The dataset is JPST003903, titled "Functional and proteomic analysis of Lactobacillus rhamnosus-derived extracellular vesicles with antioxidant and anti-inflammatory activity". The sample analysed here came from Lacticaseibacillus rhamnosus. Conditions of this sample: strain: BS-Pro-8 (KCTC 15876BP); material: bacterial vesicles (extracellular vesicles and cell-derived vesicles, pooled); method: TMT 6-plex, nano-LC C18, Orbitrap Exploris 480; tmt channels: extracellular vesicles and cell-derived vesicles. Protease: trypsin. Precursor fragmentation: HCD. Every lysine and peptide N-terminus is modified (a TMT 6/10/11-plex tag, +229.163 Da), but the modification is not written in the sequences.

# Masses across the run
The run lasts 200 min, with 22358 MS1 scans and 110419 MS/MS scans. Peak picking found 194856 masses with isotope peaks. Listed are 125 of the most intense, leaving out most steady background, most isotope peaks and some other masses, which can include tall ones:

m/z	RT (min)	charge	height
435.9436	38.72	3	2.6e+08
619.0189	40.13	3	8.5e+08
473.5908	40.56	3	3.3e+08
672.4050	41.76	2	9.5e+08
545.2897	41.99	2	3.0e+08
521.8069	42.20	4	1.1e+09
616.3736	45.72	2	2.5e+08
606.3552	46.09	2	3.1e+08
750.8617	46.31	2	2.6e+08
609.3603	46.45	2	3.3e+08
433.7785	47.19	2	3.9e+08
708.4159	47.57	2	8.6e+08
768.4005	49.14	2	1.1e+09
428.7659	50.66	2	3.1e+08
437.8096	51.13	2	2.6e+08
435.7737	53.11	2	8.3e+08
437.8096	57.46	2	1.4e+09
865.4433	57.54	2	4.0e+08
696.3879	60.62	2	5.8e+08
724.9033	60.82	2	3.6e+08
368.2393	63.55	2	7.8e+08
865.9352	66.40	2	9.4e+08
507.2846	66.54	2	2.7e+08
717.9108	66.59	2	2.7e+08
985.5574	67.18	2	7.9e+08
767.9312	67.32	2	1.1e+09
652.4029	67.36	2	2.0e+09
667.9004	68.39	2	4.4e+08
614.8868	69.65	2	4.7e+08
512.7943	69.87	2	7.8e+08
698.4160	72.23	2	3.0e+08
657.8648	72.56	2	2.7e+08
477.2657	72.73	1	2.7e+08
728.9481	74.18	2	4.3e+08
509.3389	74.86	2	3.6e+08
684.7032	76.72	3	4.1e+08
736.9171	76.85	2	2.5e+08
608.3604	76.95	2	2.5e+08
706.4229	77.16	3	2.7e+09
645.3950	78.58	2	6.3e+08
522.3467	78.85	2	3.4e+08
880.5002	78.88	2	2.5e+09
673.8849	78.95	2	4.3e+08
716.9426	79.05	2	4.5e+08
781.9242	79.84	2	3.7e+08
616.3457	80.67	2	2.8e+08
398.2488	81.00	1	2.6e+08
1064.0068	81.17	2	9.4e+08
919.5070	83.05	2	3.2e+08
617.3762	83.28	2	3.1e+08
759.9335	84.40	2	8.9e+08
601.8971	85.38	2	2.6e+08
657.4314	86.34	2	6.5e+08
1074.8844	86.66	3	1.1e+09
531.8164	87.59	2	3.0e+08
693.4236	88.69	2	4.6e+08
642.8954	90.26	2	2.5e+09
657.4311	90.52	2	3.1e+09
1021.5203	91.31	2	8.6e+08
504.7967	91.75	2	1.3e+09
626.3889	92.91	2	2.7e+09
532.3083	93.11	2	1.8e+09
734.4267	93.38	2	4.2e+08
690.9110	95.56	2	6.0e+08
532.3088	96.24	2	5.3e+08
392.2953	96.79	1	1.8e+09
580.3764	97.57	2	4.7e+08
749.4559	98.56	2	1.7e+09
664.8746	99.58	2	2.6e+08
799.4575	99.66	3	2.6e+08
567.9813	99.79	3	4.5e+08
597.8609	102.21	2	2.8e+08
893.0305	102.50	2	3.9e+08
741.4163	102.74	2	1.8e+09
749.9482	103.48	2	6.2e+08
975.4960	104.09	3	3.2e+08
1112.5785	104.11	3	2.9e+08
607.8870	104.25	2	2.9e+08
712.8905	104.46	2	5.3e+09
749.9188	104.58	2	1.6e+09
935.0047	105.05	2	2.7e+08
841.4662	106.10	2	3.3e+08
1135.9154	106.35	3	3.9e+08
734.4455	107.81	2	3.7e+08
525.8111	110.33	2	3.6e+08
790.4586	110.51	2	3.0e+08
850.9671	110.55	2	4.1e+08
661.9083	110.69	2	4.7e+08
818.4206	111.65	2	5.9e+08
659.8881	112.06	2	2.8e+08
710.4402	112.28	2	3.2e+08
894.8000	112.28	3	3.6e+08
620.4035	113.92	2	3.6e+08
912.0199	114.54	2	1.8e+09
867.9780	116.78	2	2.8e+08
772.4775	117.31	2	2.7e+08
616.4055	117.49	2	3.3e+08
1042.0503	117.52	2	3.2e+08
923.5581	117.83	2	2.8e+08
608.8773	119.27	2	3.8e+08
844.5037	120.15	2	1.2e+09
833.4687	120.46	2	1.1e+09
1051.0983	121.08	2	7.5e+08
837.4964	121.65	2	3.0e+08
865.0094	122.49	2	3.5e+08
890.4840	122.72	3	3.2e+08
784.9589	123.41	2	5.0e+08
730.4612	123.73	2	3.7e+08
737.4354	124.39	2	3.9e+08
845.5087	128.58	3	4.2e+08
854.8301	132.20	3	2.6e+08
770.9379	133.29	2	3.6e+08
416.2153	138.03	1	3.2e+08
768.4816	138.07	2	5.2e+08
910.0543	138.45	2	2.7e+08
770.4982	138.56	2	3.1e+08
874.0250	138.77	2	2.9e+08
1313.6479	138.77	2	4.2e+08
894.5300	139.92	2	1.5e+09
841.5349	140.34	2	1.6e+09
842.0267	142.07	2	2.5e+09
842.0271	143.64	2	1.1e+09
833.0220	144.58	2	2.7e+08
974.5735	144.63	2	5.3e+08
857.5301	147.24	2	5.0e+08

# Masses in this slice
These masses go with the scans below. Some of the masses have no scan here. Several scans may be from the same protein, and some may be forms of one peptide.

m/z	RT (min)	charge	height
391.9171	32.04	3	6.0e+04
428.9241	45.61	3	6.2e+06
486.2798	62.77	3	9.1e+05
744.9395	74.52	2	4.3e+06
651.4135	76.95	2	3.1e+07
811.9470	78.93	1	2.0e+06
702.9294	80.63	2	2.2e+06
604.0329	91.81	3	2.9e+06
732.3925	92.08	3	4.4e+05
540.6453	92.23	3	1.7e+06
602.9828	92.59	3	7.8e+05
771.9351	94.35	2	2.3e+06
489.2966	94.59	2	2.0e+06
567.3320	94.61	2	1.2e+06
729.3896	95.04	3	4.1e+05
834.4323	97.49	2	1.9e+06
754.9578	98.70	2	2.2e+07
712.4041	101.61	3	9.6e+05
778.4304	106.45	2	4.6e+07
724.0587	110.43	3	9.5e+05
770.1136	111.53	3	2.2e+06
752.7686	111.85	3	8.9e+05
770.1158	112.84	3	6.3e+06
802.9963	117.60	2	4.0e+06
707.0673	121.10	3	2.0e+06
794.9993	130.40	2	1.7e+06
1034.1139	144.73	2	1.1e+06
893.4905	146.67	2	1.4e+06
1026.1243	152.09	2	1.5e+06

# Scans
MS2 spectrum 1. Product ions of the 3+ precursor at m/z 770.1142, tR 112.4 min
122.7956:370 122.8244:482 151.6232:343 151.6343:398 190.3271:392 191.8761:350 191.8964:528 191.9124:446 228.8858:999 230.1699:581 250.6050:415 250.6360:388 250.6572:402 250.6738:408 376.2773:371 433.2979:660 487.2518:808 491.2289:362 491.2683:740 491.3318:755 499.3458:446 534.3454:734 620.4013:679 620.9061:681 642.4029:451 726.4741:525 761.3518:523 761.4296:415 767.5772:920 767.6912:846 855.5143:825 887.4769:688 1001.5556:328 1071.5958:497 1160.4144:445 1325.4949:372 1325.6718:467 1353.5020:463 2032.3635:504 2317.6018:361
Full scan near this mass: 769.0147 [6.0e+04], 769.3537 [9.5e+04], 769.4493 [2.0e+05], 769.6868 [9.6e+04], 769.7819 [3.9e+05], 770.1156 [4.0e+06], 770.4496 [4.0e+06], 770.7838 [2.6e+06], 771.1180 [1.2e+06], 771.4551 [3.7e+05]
Peak annotations:
b_6 855.5143
y_3 534.3454
y_6 887.4769
y_2 433.2979
whole tag 230.1699
b_5 726.4741
y_8 1071.5958
b_3 499.3458
y_1 376.2773
Assignment: GIVLNEPSVVAIDTHTGK
Confidence: 90%
Lower-ranked matches: none

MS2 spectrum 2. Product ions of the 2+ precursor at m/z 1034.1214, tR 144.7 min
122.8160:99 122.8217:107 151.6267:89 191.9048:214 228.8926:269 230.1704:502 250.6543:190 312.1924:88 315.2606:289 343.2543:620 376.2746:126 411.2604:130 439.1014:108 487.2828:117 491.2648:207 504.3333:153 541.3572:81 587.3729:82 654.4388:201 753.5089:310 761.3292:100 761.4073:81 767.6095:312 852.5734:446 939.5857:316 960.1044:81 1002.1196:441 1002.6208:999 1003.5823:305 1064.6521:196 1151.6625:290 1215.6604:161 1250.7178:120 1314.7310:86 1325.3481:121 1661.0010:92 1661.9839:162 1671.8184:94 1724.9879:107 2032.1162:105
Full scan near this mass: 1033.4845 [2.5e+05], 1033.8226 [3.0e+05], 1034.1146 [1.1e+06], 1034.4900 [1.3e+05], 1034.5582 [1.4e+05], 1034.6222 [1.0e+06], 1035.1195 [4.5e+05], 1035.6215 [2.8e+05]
Peak annotations:
p-CH4SO 2+ M+1 1002.6208
b_1 343.2543
whole tag 230.1704
b_6 852.5734
p-CH4SO 2+ 1002.1196
y_7-CH4SO 939.5857
b_5 753.5089
y_7 1003.5823
y_9-CH4SO 1151.6625
a_1 315.2606
b_4 654.4388
b_8 1064.6521
y_9 1215.6604
y_2 504.3333
int. PTLV 411.2604
y_1 376.2746
y_14 1724.9879
int. PTL 312.1924
y_10 1314.7310
y_3-CH4SO 587.3729
b_3 541.3572
Assignment: LPTLVVPDPLAAM(ox)QK
Confidence: 99%
Lower-ranked matches: none

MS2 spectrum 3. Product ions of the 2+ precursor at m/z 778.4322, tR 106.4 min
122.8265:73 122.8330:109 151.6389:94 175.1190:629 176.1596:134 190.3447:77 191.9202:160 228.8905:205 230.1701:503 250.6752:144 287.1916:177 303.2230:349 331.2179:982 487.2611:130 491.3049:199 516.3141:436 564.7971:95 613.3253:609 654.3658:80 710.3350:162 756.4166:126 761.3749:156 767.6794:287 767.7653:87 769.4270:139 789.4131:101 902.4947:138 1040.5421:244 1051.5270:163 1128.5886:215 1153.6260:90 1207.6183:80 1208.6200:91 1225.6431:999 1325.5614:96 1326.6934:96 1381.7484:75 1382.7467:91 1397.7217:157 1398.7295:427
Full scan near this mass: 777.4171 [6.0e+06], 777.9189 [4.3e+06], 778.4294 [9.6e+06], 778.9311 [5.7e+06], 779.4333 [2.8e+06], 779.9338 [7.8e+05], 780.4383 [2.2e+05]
Peak annotations:
y_11 1225.6431
b_1 331.2179
y_1 175.1190
y_11 2+ 613.3253
whole tag 230.1701
y_4 516.3141
a_1 303.2230
b_8 1040.5421
y_10 1128.5886
p-H2O 2+ 769.4270
y_8 902.4947
y_7 789.4131
y_10 2+ 564.7971
y_11-NH3 1208.6200
b_11 M+1 1382.7467
b_9 1153.6260
b_4 654.3658
b_11 1381.7484
Assignment: TPPELSADIIDR
Confidence: 99%
Lower-ranked matches: none

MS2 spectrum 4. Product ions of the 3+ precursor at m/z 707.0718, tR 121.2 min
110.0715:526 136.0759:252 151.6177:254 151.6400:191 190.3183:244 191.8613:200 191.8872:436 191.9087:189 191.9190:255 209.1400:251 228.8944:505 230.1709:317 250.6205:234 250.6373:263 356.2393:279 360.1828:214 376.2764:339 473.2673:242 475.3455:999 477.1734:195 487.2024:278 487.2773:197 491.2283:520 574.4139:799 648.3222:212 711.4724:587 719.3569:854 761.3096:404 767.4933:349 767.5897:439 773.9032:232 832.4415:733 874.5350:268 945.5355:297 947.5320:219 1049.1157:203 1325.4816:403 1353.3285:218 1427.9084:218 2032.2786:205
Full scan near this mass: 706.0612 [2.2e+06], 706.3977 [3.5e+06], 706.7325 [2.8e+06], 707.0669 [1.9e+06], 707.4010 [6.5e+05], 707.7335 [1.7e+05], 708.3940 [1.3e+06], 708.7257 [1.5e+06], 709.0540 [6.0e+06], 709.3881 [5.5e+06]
Peak annotations:
y_2 475.3455
b_5 719.3569
y_3 574.4139
b_6 832.4415
y_4 711.4724
immonium H 110.0715
y_1 376.2764
whole tag 230.1709
b_7 945.5355
y_4 2+ 356.2393
y_5 874.5350
immonium Y 136.0759
b_4 648.3222
Assignment: DMTAAILATQYHVVK
Confidence: 99%
Lower-ranked matches: none

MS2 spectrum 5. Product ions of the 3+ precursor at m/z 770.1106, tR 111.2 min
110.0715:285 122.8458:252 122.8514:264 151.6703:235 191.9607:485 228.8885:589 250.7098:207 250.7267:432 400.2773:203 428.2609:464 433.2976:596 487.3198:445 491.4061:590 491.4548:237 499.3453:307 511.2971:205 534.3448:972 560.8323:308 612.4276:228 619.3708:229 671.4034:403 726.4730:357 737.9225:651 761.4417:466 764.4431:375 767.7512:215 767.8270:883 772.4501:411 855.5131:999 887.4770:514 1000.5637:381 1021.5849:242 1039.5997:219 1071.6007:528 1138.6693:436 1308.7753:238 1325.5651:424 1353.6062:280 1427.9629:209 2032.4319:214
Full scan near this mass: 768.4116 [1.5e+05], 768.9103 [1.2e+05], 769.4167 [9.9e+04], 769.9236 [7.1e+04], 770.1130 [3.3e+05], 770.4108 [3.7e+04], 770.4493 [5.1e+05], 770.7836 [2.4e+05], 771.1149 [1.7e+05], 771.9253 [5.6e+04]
Same precursor as scan 1. The peaks in common include that scan's b_3, b_5, b_6, y_2, y_3, y_6 and y_8.
Peak annotations:
b_6 855.5131
y_3 534.3448
y_2 433.2976
y_8 1071.6007
y_6 887.4770
b_9 1138.6693
y_5 772.4501
y_4 671.4034
y_7 1000.5637
p-NH3 3+ 764.4431
b_5 726.4730
b_3 499.3453
immonium H 110.0715
b_8-H2O 1021.5849
b_11 1308.7753
b_4 612.4276
b_8 1039.5997
b_2 400.2773
Assignment: GIVLNEPSVVAIDTHTGK
Confidence: 90%
Lower-ranked matches: none

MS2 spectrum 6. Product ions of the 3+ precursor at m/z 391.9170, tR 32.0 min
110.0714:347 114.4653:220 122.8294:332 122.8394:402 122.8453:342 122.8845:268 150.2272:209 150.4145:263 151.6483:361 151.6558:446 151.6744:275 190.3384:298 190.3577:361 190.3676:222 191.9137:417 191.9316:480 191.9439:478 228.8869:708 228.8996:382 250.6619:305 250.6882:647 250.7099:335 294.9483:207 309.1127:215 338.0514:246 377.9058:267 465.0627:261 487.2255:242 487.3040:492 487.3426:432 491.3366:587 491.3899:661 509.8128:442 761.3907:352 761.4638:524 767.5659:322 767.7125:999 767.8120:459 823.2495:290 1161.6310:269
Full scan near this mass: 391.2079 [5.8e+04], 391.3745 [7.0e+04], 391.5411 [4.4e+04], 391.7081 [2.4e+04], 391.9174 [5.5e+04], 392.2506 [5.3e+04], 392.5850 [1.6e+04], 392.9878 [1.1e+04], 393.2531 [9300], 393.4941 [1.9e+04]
Peak annotations: no ion series assigned
Assignment: none found

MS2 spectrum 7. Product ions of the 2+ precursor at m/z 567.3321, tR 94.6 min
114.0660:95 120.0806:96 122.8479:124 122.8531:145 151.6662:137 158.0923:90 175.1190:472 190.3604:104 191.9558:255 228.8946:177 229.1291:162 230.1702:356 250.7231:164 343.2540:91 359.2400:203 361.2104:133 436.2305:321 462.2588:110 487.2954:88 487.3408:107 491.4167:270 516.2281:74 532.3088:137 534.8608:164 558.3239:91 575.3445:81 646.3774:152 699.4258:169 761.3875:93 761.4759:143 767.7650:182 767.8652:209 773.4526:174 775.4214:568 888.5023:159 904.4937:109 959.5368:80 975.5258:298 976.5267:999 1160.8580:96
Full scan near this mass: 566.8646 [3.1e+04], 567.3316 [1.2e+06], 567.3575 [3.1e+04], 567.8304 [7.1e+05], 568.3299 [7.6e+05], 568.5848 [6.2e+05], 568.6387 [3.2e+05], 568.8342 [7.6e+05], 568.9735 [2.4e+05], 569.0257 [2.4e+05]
Peak annotations:
b_5 775.4214
y_1 175.1190
whole tag 230.1702
y_3 359.2400
y_7 773.4526
y_2-NH3 229.1291
b_6 888.5023
b_4 646.3774
b_1 361.2104
b_2 462.2588
p-H2O 2+ 558.3239
y_1-NH3 158.0923
b_3 575.3445
b_7 959.5368
Assignment: MTLAEIAR
Confidence: 99%
Lower-ranked matches: none

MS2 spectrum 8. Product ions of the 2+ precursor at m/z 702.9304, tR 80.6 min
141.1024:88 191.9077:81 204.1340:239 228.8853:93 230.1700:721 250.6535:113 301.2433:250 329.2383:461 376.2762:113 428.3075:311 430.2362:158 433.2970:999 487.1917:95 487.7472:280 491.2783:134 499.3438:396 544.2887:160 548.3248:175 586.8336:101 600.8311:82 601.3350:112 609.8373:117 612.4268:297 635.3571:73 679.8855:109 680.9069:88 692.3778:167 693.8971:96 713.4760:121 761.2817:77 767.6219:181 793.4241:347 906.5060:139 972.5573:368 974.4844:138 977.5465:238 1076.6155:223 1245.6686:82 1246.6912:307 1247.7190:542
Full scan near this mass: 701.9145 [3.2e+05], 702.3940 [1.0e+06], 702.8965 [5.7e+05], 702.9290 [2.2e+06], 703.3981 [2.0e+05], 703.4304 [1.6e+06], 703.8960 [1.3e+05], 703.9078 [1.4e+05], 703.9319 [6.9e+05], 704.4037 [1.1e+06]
Peak annotations:
y_2 433.2970
whole tag 230.1700
b_1 329.2383
b_3 499.3438
b_8 972.5573
y_6 793.4241
b_2 428.3075
b_4 612.4268
a_1 301.2433
y_8 977.5465
y_9 1076.6155
y_3 548.3248
y_5 692.3778
y_7 906.5060
b_5 713.4760
y_1 376.2762
y_4 635.3571
Assignment: VVAITGSN(deam)GK
Confidence: 99%
Lower-ranked matches: none

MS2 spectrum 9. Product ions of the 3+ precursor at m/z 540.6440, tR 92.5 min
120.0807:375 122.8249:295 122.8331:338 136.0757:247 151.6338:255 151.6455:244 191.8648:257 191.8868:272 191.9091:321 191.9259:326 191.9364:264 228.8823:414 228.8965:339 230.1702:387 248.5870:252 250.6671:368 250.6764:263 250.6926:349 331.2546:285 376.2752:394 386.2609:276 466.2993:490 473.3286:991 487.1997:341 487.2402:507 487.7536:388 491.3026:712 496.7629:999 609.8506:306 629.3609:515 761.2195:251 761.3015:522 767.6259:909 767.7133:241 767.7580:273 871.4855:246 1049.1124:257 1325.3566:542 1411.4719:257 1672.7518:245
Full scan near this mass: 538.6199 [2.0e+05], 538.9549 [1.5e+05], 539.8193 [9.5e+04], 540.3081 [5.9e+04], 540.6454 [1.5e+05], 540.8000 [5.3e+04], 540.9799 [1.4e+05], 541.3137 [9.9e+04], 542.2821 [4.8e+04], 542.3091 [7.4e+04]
Peak annotations:
y_2 473.3286
b_3 629.3609
b_2 466.2993
y_1 376.2752
whole tag 230.1702
immonium F 120.0807
immonium Y 136.0757
b_5 871.4855
Assignment: HVYLEFEPK
Confidence: 75%
Lower-ranked matches: none

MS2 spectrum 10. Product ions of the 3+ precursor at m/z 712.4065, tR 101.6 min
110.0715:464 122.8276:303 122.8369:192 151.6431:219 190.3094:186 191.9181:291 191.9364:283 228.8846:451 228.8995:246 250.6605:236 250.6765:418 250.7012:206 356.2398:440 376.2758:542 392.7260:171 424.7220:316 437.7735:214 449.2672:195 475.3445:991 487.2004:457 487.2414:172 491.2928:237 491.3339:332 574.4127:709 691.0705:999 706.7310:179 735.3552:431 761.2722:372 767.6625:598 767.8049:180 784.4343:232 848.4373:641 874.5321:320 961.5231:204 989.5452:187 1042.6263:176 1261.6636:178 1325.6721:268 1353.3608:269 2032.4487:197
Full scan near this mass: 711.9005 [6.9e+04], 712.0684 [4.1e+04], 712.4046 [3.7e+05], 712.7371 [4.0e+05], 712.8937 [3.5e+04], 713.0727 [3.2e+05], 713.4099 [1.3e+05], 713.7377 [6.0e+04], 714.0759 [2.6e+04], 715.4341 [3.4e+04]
Against scan 4, the neutral mass is about 16.00 Da heavier. The peaks in common include scan 4's y_1, y_2, y_3, y_4 2+ and y_5. Shifted by that mass: scan 4's b_5 to 735.3552, b_6 to 848.4373, b_7 to 961.5231.
Peak annotations:
p-CH4SO 3+ 691.0705
y_2 475.3445
y_3 574.4127
b_6 848.4373
y_1 376.2758
immonium H 110.0715
y_4 2+ 356.2398
b_5 735.3552
y_5 874.5321
y_5 2+ 437.7735
b_7 961.5231
p-NH3 3+ 706.7310
b_10 1261.6636
Assignment: DM(ox)TAAILATQYHVVK
Confidence: 99%
Lower-ranked matches: none

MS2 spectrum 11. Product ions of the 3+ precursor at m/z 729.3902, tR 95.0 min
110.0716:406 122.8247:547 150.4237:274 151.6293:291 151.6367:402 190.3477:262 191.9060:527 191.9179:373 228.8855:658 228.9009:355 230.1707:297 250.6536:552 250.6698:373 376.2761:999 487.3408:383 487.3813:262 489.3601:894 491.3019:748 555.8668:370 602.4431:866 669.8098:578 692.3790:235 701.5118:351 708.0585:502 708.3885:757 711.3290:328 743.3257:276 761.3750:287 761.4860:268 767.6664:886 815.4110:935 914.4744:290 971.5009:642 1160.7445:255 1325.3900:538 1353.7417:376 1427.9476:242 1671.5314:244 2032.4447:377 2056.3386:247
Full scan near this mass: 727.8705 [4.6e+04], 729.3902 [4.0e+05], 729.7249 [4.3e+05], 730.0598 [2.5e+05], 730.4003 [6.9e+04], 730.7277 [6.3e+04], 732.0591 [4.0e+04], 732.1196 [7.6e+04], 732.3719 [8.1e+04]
Peak annotations:
y_1 376.2761
b_5 815.4110
y_2 489.3601
y_3 602.4431
p-CH4SO 3+ M+1 708.3885
b_7 971.5009
b_10 2+ 669.8098
p-CH4SO 3+ 708.0585
immonium H 110.0716
y_10-H2O 1353.7417
y_4 701.5118
whole tag 230.1707
b_6 914.4744
b_11 2+ 743.3257
Assignment: DLQNDVGHDDM(ox)VLLK
Confidence: 99%
Lower-ranked matches: none

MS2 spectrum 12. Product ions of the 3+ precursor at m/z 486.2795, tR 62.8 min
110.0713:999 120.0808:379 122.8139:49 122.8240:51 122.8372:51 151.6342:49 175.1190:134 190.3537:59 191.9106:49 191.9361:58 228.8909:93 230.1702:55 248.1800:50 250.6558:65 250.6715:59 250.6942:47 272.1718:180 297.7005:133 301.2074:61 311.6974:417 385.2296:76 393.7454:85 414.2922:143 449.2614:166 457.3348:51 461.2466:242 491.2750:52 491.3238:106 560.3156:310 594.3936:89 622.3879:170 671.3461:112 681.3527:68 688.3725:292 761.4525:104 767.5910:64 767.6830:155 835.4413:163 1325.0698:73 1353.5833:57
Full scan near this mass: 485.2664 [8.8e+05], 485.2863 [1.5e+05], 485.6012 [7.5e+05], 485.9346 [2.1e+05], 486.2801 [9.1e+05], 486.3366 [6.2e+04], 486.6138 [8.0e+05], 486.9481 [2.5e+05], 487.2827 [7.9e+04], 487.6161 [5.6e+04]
Peak annotations:
immonium H 110.0713
b_4 2+ 311.6974
immonium F 120.0808
y_5 560.3156
y_6 688.3725
y_4 461.2466
b_4 622.3879
b_6 2+ 449.2614
y_7 835.4413
b_2 414.2922
y_1 175.1190
y_6-NH3 671.3461
a_4 594.3936
b_5 2+ 385.2296
b_1 301.2074
whole tag 230.1702
a_3 457.3348
Assignment: ALAHFQVTANR
Confidence: 99%
Lower-ranked matches: none

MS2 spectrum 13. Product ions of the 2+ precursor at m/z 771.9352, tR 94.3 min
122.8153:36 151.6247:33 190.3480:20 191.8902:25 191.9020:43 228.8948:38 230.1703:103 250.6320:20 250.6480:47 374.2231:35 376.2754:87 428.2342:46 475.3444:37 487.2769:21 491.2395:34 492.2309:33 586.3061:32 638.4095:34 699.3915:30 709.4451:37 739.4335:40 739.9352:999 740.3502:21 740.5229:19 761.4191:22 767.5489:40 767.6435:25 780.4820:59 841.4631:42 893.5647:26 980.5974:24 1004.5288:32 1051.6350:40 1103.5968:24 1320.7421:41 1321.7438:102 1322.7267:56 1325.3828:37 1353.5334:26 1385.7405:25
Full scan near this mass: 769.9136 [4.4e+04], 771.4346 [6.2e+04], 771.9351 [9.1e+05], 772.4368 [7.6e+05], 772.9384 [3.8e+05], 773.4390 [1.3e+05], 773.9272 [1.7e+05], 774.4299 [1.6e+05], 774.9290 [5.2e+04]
Peak annotations:
p-CH4SO 2+ 739.9352
whole tag 230.1703
y_1 376.2754
y_5 780.4820
b_2-CH4SO 428.2342
b_7-CH4SO 841.4631
y_8 1051.6350
y_4 709.4451
y_2 475.3444
y_3 638.4095
b_2 492.2309
b_8-CH4SO 1004.5288
b_4-CH4SO 586.3061
b_5-CH4SO 699.3915
y_6 893.5647
y_7 980.5974
b_9-CH4SO 1103.5968
Assignment: M(ox)DASIAAYVK
Confidence: 99%
Lower-ranked matches: none

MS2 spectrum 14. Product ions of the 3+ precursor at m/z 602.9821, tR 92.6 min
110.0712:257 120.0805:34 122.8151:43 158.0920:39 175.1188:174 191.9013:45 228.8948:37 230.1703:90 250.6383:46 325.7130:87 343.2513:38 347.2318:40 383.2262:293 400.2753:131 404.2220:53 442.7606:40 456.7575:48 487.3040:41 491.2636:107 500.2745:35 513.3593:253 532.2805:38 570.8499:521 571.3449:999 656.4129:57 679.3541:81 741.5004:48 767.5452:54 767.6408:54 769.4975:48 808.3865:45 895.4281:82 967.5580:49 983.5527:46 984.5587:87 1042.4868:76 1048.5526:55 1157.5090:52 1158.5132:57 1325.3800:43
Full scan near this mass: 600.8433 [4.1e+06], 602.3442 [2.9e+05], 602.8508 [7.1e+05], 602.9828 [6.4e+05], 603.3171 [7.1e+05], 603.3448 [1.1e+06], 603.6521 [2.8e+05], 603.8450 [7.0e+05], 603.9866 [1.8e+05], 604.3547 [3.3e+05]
Peak annotations:
b_5 2+ 383.2262
immonium H 110.0712
b_3 513.3593
y_1 175.1188
b_2 400.2753
b_7-H2O 2+ 491.2636
whole tag 230.1703
b_4 2+ 325.7130
y_8 895.4281
y_6 679.3541
y_9 1042.4868
y_10 M+1 1158.5132
y_4 404.2220
y_10 1157.5090
b_6 2+ 456.7575
y_7 808.3865
y_1-NH3 158.0920
y_5 532.2805
b_7 2+ 500.2745
immonium F 120.0805
Assignment: AVIHDFSEFQTAGR
Confidence: 99%
Lower-ranked matches: none

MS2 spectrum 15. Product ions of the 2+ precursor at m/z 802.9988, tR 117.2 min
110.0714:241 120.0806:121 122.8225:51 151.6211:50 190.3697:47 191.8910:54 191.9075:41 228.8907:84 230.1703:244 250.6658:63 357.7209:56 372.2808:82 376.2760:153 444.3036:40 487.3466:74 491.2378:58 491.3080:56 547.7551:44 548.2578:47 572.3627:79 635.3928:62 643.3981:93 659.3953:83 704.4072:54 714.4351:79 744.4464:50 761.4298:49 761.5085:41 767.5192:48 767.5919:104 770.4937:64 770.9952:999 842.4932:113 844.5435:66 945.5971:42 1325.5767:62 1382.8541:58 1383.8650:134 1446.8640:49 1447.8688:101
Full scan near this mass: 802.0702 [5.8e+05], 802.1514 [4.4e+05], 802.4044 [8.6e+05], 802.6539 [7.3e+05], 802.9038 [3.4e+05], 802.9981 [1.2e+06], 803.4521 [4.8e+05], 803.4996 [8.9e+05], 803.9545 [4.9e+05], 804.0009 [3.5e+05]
Peak annotations:
p-CH4SO 2+ 770.9952
whole tag 230.1703
y_1 376.2760
a_2 372.2808
y_7 844.5435
y_6-NH3 770.4937
b_5 761.4298
y_8 945.5971
Assignment: GIM(ox)LTGGGALLK
Confidence: 90%
Lower-ranked matches: none

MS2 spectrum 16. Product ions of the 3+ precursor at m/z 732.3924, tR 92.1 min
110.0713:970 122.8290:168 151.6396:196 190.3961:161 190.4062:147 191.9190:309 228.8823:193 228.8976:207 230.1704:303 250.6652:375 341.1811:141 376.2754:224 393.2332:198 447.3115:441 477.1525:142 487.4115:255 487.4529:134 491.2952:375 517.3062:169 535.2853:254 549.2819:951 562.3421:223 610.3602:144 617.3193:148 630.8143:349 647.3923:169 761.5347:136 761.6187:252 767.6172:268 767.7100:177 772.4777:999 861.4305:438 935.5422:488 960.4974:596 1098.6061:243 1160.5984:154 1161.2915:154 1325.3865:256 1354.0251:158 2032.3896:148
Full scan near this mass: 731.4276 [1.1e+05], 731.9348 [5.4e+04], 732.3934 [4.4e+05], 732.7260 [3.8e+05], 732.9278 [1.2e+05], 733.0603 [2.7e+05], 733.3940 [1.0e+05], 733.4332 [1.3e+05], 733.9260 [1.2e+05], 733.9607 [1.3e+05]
Peak annotations:
y_5 772.4777
immonium H 110.0713
b_7 2+ 549.2819
b_6 960.4974
y_6 935.5422
y_2 447.3115
b_5 861.4305
b_8 2+ 630.8143
whole tag 230.1704
y_7 1098.6061
y_1 376.2754
y_3 562.3421
b_1 393.2332
Assignment: YPQDQVHYYPLDAK
Confidence: 99%
Lower-ranked matches: none

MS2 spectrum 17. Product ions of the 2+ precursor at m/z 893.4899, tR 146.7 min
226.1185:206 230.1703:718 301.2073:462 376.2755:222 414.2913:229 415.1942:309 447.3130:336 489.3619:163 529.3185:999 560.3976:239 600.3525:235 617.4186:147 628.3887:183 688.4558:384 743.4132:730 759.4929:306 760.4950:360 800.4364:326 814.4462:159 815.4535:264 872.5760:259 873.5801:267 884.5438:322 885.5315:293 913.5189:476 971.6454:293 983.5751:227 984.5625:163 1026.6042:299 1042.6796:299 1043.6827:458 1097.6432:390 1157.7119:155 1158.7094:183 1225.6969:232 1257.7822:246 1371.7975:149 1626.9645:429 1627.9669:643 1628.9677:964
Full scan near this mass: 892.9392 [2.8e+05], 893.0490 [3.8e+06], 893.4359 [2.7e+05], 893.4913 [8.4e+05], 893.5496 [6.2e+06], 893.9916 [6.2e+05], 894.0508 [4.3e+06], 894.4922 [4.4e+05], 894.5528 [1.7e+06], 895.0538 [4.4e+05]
Peak annotations:
whole tag 230.1703
y_4 415.1942
b_11-H2O 1225.6969
b_9 983.5751
b_12 1371.7975
Assignment: VAAVGAGLDIFQPQGN
Confidence: 40%
Lower-ranked matches: none

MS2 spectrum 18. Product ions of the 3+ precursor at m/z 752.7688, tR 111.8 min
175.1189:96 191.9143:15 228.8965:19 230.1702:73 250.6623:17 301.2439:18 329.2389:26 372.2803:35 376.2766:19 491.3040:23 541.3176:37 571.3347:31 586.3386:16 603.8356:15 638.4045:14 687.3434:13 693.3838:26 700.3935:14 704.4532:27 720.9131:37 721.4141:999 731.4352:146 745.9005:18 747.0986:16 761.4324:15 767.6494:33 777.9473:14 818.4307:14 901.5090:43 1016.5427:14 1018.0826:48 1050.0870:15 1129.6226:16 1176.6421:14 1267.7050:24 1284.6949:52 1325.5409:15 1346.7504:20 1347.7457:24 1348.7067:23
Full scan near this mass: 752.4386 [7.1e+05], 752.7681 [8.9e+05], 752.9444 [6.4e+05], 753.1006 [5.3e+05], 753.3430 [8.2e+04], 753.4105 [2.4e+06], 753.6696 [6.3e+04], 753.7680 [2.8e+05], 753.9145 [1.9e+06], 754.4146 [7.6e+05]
Peak annotations:
p-CH4SO 3+ 731.4352
whole tag 230.1702
y_1 376.2766
p-NH3 3+ 747.0986
b_4 586.3386
y_3 638.4045
Assignment: LAGDKM(ox)DASIAAYVK
Confidence: 60%
Lower-ranked matches: none
Probably mixed in: M(ox)IDNVITAIDR [z=2] - y_1 175.1189, b_5 818.4307, y_8 901.5090, y_9 1016.5427, y_10 1129.6226

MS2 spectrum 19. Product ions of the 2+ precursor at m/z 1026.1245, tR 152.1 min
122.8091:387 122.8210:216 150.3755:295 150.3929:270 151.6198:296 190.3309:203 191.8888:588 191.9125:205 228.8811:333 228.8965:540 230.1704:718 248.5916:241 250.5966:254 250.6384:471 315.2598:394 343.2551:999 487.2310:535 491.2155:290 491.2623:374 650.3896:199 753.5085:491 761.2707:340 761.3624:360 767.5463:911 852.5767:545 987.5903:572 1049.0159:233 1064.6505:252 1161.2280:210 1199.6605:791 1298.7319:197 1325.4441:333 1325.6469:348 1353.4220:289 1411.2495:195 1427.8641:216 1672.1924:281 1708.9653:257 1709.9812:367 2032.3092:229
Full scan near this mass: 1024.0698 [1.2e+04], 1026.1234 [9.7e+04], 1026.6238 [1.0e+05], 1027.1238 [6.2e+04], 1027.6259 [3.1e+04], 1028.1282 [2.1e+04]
Compared with scan 2, the neutral mass is about 15.99 Da lighter. Shared peaks include that scan's b_1, b_5, b_6 and b_8. Moved by the same mass: that scan's y_7 to 987.5903, y_9 to 1199.6605, y_10 to 1298.7319, y_14 to 1708.9653.
Peak annotations:
b_1 343.2551
y_9 1199.6605
whole tag 230.1704
y_7 987.5903
b_6 852.5767
b_5 753.5085
a_1 315.2598
y_14 M+1 1709.9812
y_14 1708.9653
b_8 1064.6505
y_10 1298.7319
Assignment: LPTLVVPDPLAAMQK
Confidence: 90%
Lower-ranked matches: none

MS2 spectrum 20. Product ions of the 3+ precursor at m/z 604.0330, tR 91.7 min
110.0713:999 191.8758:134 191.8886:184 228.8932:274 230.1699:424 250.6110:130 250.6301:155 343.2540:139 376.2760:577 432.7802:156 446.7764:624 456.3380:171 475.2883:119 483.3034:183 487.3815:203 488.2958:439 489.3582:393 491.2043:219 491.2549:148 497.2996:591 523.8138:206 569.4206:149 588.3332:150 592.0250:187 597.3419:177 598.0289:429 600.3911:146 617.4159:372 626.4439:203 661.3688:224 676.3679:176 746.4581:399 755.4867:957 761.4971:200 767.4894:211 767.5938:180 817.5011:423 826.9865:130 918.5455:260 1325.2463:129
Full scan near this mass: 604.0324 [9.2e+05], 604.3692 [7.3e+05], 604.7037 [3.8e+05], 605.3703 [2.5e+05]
Peak annotations:
immonium H 110.0713
b_5 755.4867
b_6 2+ 446.7764
b_7 2+ 497.2996
y_1 376.2760
b_7-H2O 2+ 488.2958
p-H2O 3+ 598.0289
whole tag 230.1699
y_5 817.5011
y_4 746.4581
y_2 489.3582
y_3 617.4159
y_6 918.5455
b_10 2+ 661.3688
b_8-H2O 2+ 523.8138
b_4 626.4439
b_9 2+ 597.3419
b_2 456.3380
b_9-H2O 2+ 588.3332
b_3 569.4206
y_3-NH3 600.3911
b_1 343.2540
Assignment: LIIGEHTAEQIK
Confidence: 99%
Lower-ranked matches: none

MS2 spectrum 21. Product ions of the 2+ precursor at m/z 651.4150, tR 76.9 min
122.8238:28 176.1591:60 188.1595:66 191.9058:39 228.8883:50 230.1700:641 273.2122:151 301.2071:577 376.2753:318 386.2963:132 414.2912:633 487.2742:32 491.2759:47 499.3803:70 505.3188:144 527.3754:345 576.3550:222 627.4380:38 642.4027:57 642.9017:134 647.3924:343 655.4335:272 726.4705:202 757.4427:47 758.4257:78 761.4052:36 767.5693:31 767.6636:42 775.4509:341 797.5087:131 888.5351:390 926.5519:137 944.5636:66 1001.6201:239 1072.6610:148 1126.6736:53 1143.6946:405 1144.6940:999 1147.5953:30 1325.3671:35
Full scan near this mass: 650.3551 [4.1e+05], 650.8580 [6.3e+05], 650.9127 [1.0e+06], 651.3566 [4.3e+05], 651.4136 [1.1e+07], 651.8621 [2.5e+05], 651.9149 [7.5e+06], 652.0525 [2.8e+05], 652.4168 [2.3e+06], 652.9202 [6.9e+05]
Peak annotations:
whole tag 230.1700
b_2 414.2912
b_1 301.2071
y_6 888.5351
b_3 527.3754
y_4 647.3924
y_5 775.4509
y_1 376.2753
b_4 655.4335
y_7 1001.6201
y_3 576.3550
b_5 726.4705
a_1 273.2122
y_2 505.3188
b_7 926.5519
p-NH3 2+ 642.9017
a_2 386.2963
b_6 797.5087
y_5-NH3 758.4257
a_3 499.3803
p-H2O 2+ 642.4027
y_5-H2O 757.4427
a_4 627.4380
Assignment: AIIQAAEK
Confidence: 99%
Lower-ranked matches: none

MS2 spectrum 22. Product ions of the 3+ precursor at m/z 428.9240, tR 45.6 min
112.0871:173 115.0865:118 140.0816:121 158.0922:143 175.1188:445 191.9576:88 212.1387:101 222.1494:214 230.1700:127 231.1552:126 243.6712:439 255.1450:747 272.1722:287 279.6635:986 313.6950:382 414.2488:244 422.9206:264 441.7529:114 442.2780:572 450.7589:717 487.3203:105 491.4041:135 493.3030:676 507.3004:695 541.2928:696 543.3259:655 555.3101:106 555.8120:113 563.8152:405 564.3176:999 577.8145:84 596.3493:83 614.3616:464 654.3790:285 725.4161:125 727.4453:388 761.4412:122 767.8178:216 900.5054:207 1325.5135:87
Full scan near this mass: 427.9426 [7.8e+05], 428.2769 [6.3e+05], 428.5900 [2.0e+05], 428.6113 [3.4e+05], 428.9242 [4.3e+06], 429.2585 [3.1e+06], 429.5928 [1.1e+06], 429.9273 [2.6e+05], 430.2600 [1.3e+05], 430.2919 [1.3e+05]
Peak annotations:
b_3 2+ 279.6635
y_2-NH3 255.1450
b_7 2+ 450.7589
b_3-NH3 541.2928
b_8 2+ 507.3004
y_5 543.3259
y_4 442.2780
y_6 614.3616
y_1 175.1188
y_7 727.4453
y_2 272.1722
b_4-NH3 654.3790
p-H2O 3+ 422.9206
b_2 2+ 222.1494
b_7 900.5054
immonium R-NH3 112.0871
y_1-NH3 158.0922
whole tag 230.1700
b_5-NH3 725.4161
b_7-H2O 2+ 441.7529
y_6-H2O 596.3493
Assignment: GRDIATGLPR
Confidence: 99%
Lower-ranked matches: none

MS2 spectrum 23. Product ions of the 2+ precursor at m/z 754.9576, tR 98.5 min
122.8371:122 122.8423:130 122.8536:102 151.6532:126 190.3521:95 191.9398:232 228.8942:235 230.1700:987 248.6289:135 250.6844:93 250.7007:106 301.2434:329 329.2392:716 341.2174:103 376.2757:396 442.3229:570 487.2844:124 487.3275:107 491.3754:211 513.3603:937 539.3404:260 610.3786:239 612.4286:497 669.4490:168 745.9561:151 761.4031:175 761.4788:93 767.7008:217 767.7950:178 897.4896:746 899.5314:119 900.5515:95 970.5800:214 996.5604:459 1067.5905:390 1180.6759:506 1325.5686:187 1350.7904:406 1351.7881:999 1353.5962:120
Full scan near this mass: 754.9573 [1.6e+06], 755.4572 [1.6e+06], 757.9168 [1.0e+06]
Peak annotations:
whole tag 230.1700
b_3 513.3603
y_6 897.4896
b_1 329.2392
b_2 442.3229
y_9 1180.6759
b_4 612.4286
y_7 996.5604
y_1 376.2757
y_8 1067.5905
a_1 301.2434
y_2 539.3404
y_3 610.3786
b_8 970.5800
b_5 669.4490
p-H2O 2+ 745.9561
b_7 899.5314
int. LAVG 341.2174
Assignment: VLAVGTEAYK
Confidence: 99%
Lower-ranked matches: none

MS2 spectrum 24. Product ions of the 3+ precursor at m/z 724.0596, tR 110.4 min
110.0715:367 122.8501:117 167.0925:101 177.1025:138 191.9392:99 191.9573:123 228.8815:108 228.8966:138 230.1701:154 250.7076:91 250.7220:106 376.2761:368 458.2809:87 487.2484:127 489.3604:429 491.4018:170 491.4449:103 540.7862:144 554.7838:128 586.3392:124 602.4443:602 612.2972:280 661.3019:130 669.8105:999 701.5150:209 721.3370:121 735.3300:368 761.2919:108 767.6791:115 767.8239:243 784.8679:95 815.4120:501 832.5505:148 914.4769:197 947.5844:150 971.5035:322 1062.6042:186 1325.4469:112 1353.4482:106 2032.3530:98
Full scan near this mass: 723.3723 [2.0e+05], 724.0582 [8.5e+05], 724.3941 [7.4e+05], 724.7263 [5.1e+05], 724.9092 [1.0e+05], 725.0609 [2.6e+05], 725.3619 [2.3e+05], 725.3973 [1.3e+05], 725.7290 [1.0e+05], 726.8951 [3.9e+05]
Against scan 11, this peptide measures about 15.99 Da lighter. Shared peaks include that scan's b_5, b_6, b_7, b_10 2+, y_1, y_2, y_3 and y_4. Shifted by that mass, divided by the ion's charge: scan 11's b_11 2+ to 735.3300.
Peak annotations:
b_10 2+ 669.8105
y_3 602.4443
b_5 815.4120
y_2 489.3604
b_11 2+ 735.3300
y_1 376.2761
immonium H 110.0715
b_7 971.5035
b_9 2+ 612.2972
y_4 701.5150
b_6 914.4769
y_7 1062.6042
whole tag 230.1701
y_6 947.5844
y_5 832.5505
b_10-NH3 2+ 661.3019
b_8 2+ 554.7838
b_3 586.3392
b_12 2+ 784.8679
b_2 458.2809
Assignment: DLQNDVGHDDMVLLK
Confidence: 99%
Lower-ranked matches: none

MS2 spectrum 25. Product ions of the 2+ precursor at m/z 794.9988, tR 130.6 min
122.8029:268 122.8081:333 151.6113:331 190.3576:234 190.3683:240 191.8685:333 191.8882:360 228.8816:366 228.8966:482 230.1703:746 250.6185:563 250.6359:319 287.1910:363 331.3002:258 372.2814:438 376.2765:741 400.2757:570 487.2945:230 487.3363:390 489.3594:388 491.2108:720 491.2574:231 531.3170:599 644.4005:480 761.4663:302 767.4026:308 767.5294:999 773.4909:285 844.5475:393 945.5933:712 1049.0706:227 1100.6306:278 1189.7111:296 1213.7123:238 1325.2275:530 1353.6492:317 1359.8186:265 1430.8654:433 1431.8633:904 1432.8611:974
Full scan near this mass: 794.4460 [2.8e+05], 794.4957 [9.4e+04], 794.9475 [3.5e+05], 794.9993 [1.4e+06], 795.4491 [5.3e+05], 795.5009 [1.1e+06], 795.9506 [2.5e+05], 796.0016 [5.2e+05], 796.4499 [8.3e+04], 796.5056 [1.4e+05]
Relative to scan 15, this peptide measures about 16.00 Da lighter. Recurring here: scan 15's y_1, y_7 and y_8.
Peak annotations:
whole tag 230.1703
y_1 376.2765
y_8 945.5933
b_3 531.3170
b_2 400.2757
b_4 644.4005
a_2 372.2814
y_7 844.5475
y_2 489.3594
b_1 287.1910
y_10 1189.7111
b_10 1100.6306
b_11 1213.7123
Assignment: GIMLTGGGALLK
Confidence: 99%
Lower-ranked matches: none

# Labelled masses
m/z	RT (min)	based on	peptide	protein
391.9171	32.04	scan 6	unlabelled	-
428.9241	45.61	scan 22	GRDIATGLPR	mreB
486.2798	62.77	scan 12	ALAHFQVTANR	murF
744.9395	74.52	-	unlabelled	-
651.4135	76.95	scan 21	AIIQAAEK	mreB
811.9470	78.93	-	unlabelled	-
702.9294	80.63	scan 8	VVAITGSN(deam)GK	murF
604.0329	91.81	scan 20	LIIGEHTAEQIK	mreB
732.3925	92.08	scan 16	YPQDQVHYYPLDAK	murF
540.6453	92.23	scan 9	HVYLEFEPK (uncertain)	mreB, if the peptide is right
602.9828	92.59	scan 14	AVIHDFSEFQTAGR	murF
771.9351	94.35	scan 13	M(ox)DASIAAYVK	mreB
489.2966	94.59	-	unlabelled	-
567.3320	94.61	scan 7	MTLAEIAR	murF
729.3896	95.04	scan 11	DLQNDVGHDDM(ox)VLLK	murF
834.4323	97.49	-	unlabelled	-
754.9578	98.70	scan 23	VLAVGTEAYK	mreB
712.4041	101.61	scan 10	DM(ox)TAAILATQYHVVK	murF
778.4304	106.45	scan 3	TPPELSADIIDR	mreB
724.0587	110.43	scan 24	DLQNDVGHDDMVLLK	murF
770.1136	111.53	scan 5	GIVLNEPSVVAIDTHTGK	mreB
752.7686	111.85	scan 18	LAGDKM(ox)DASIAAYVK (uncertain)	mreB, if the peptide is right
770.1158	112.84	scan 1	GIVLNEPSVVAIDTHTGK	mreB
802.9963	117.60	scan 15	GIM(ox)LTGGGALLK	mreB
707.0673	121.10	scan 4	DMTAAILATQYHVVK	murF
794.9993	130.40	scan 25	GIMLTGGGALLK	mreB
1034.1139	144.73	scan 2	LPTLVVPDPLAAM(ox)QK	murF
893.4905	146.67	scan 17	VAAVGAGLDIFQPQGN (only a guess)	mreB, if the peptide is right
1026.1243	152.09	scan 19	LPTLVVPDPLAAMQK	murF

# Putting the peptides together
- Scans 1, 3, 5, 13, 15, 20, 21, 22, 23 and 25: 8 peptides of Cell shape-determining protein MreB (mreB, A0A0E3CNI2). These scans cover residues 22-49, 112-119, 181-190, 195-206, 225-234 and 265-288 of its 329 residues. Scans 9, 17 and 18 may belong here too.
- Scans 2, 4, 7, 8, 10, 11, 12, 14, 16, 19 and 24: 8 peptides of UDP-N-acetylmuramoyl-tripeptide--D-alanyl-D-alanine ligase (murF, A0A7X2J361). These scans cover residues 3-10, 79-93, 107-116, 121-135, 308-318, 344-357, 409-422 and 428-442 of its 462 residues.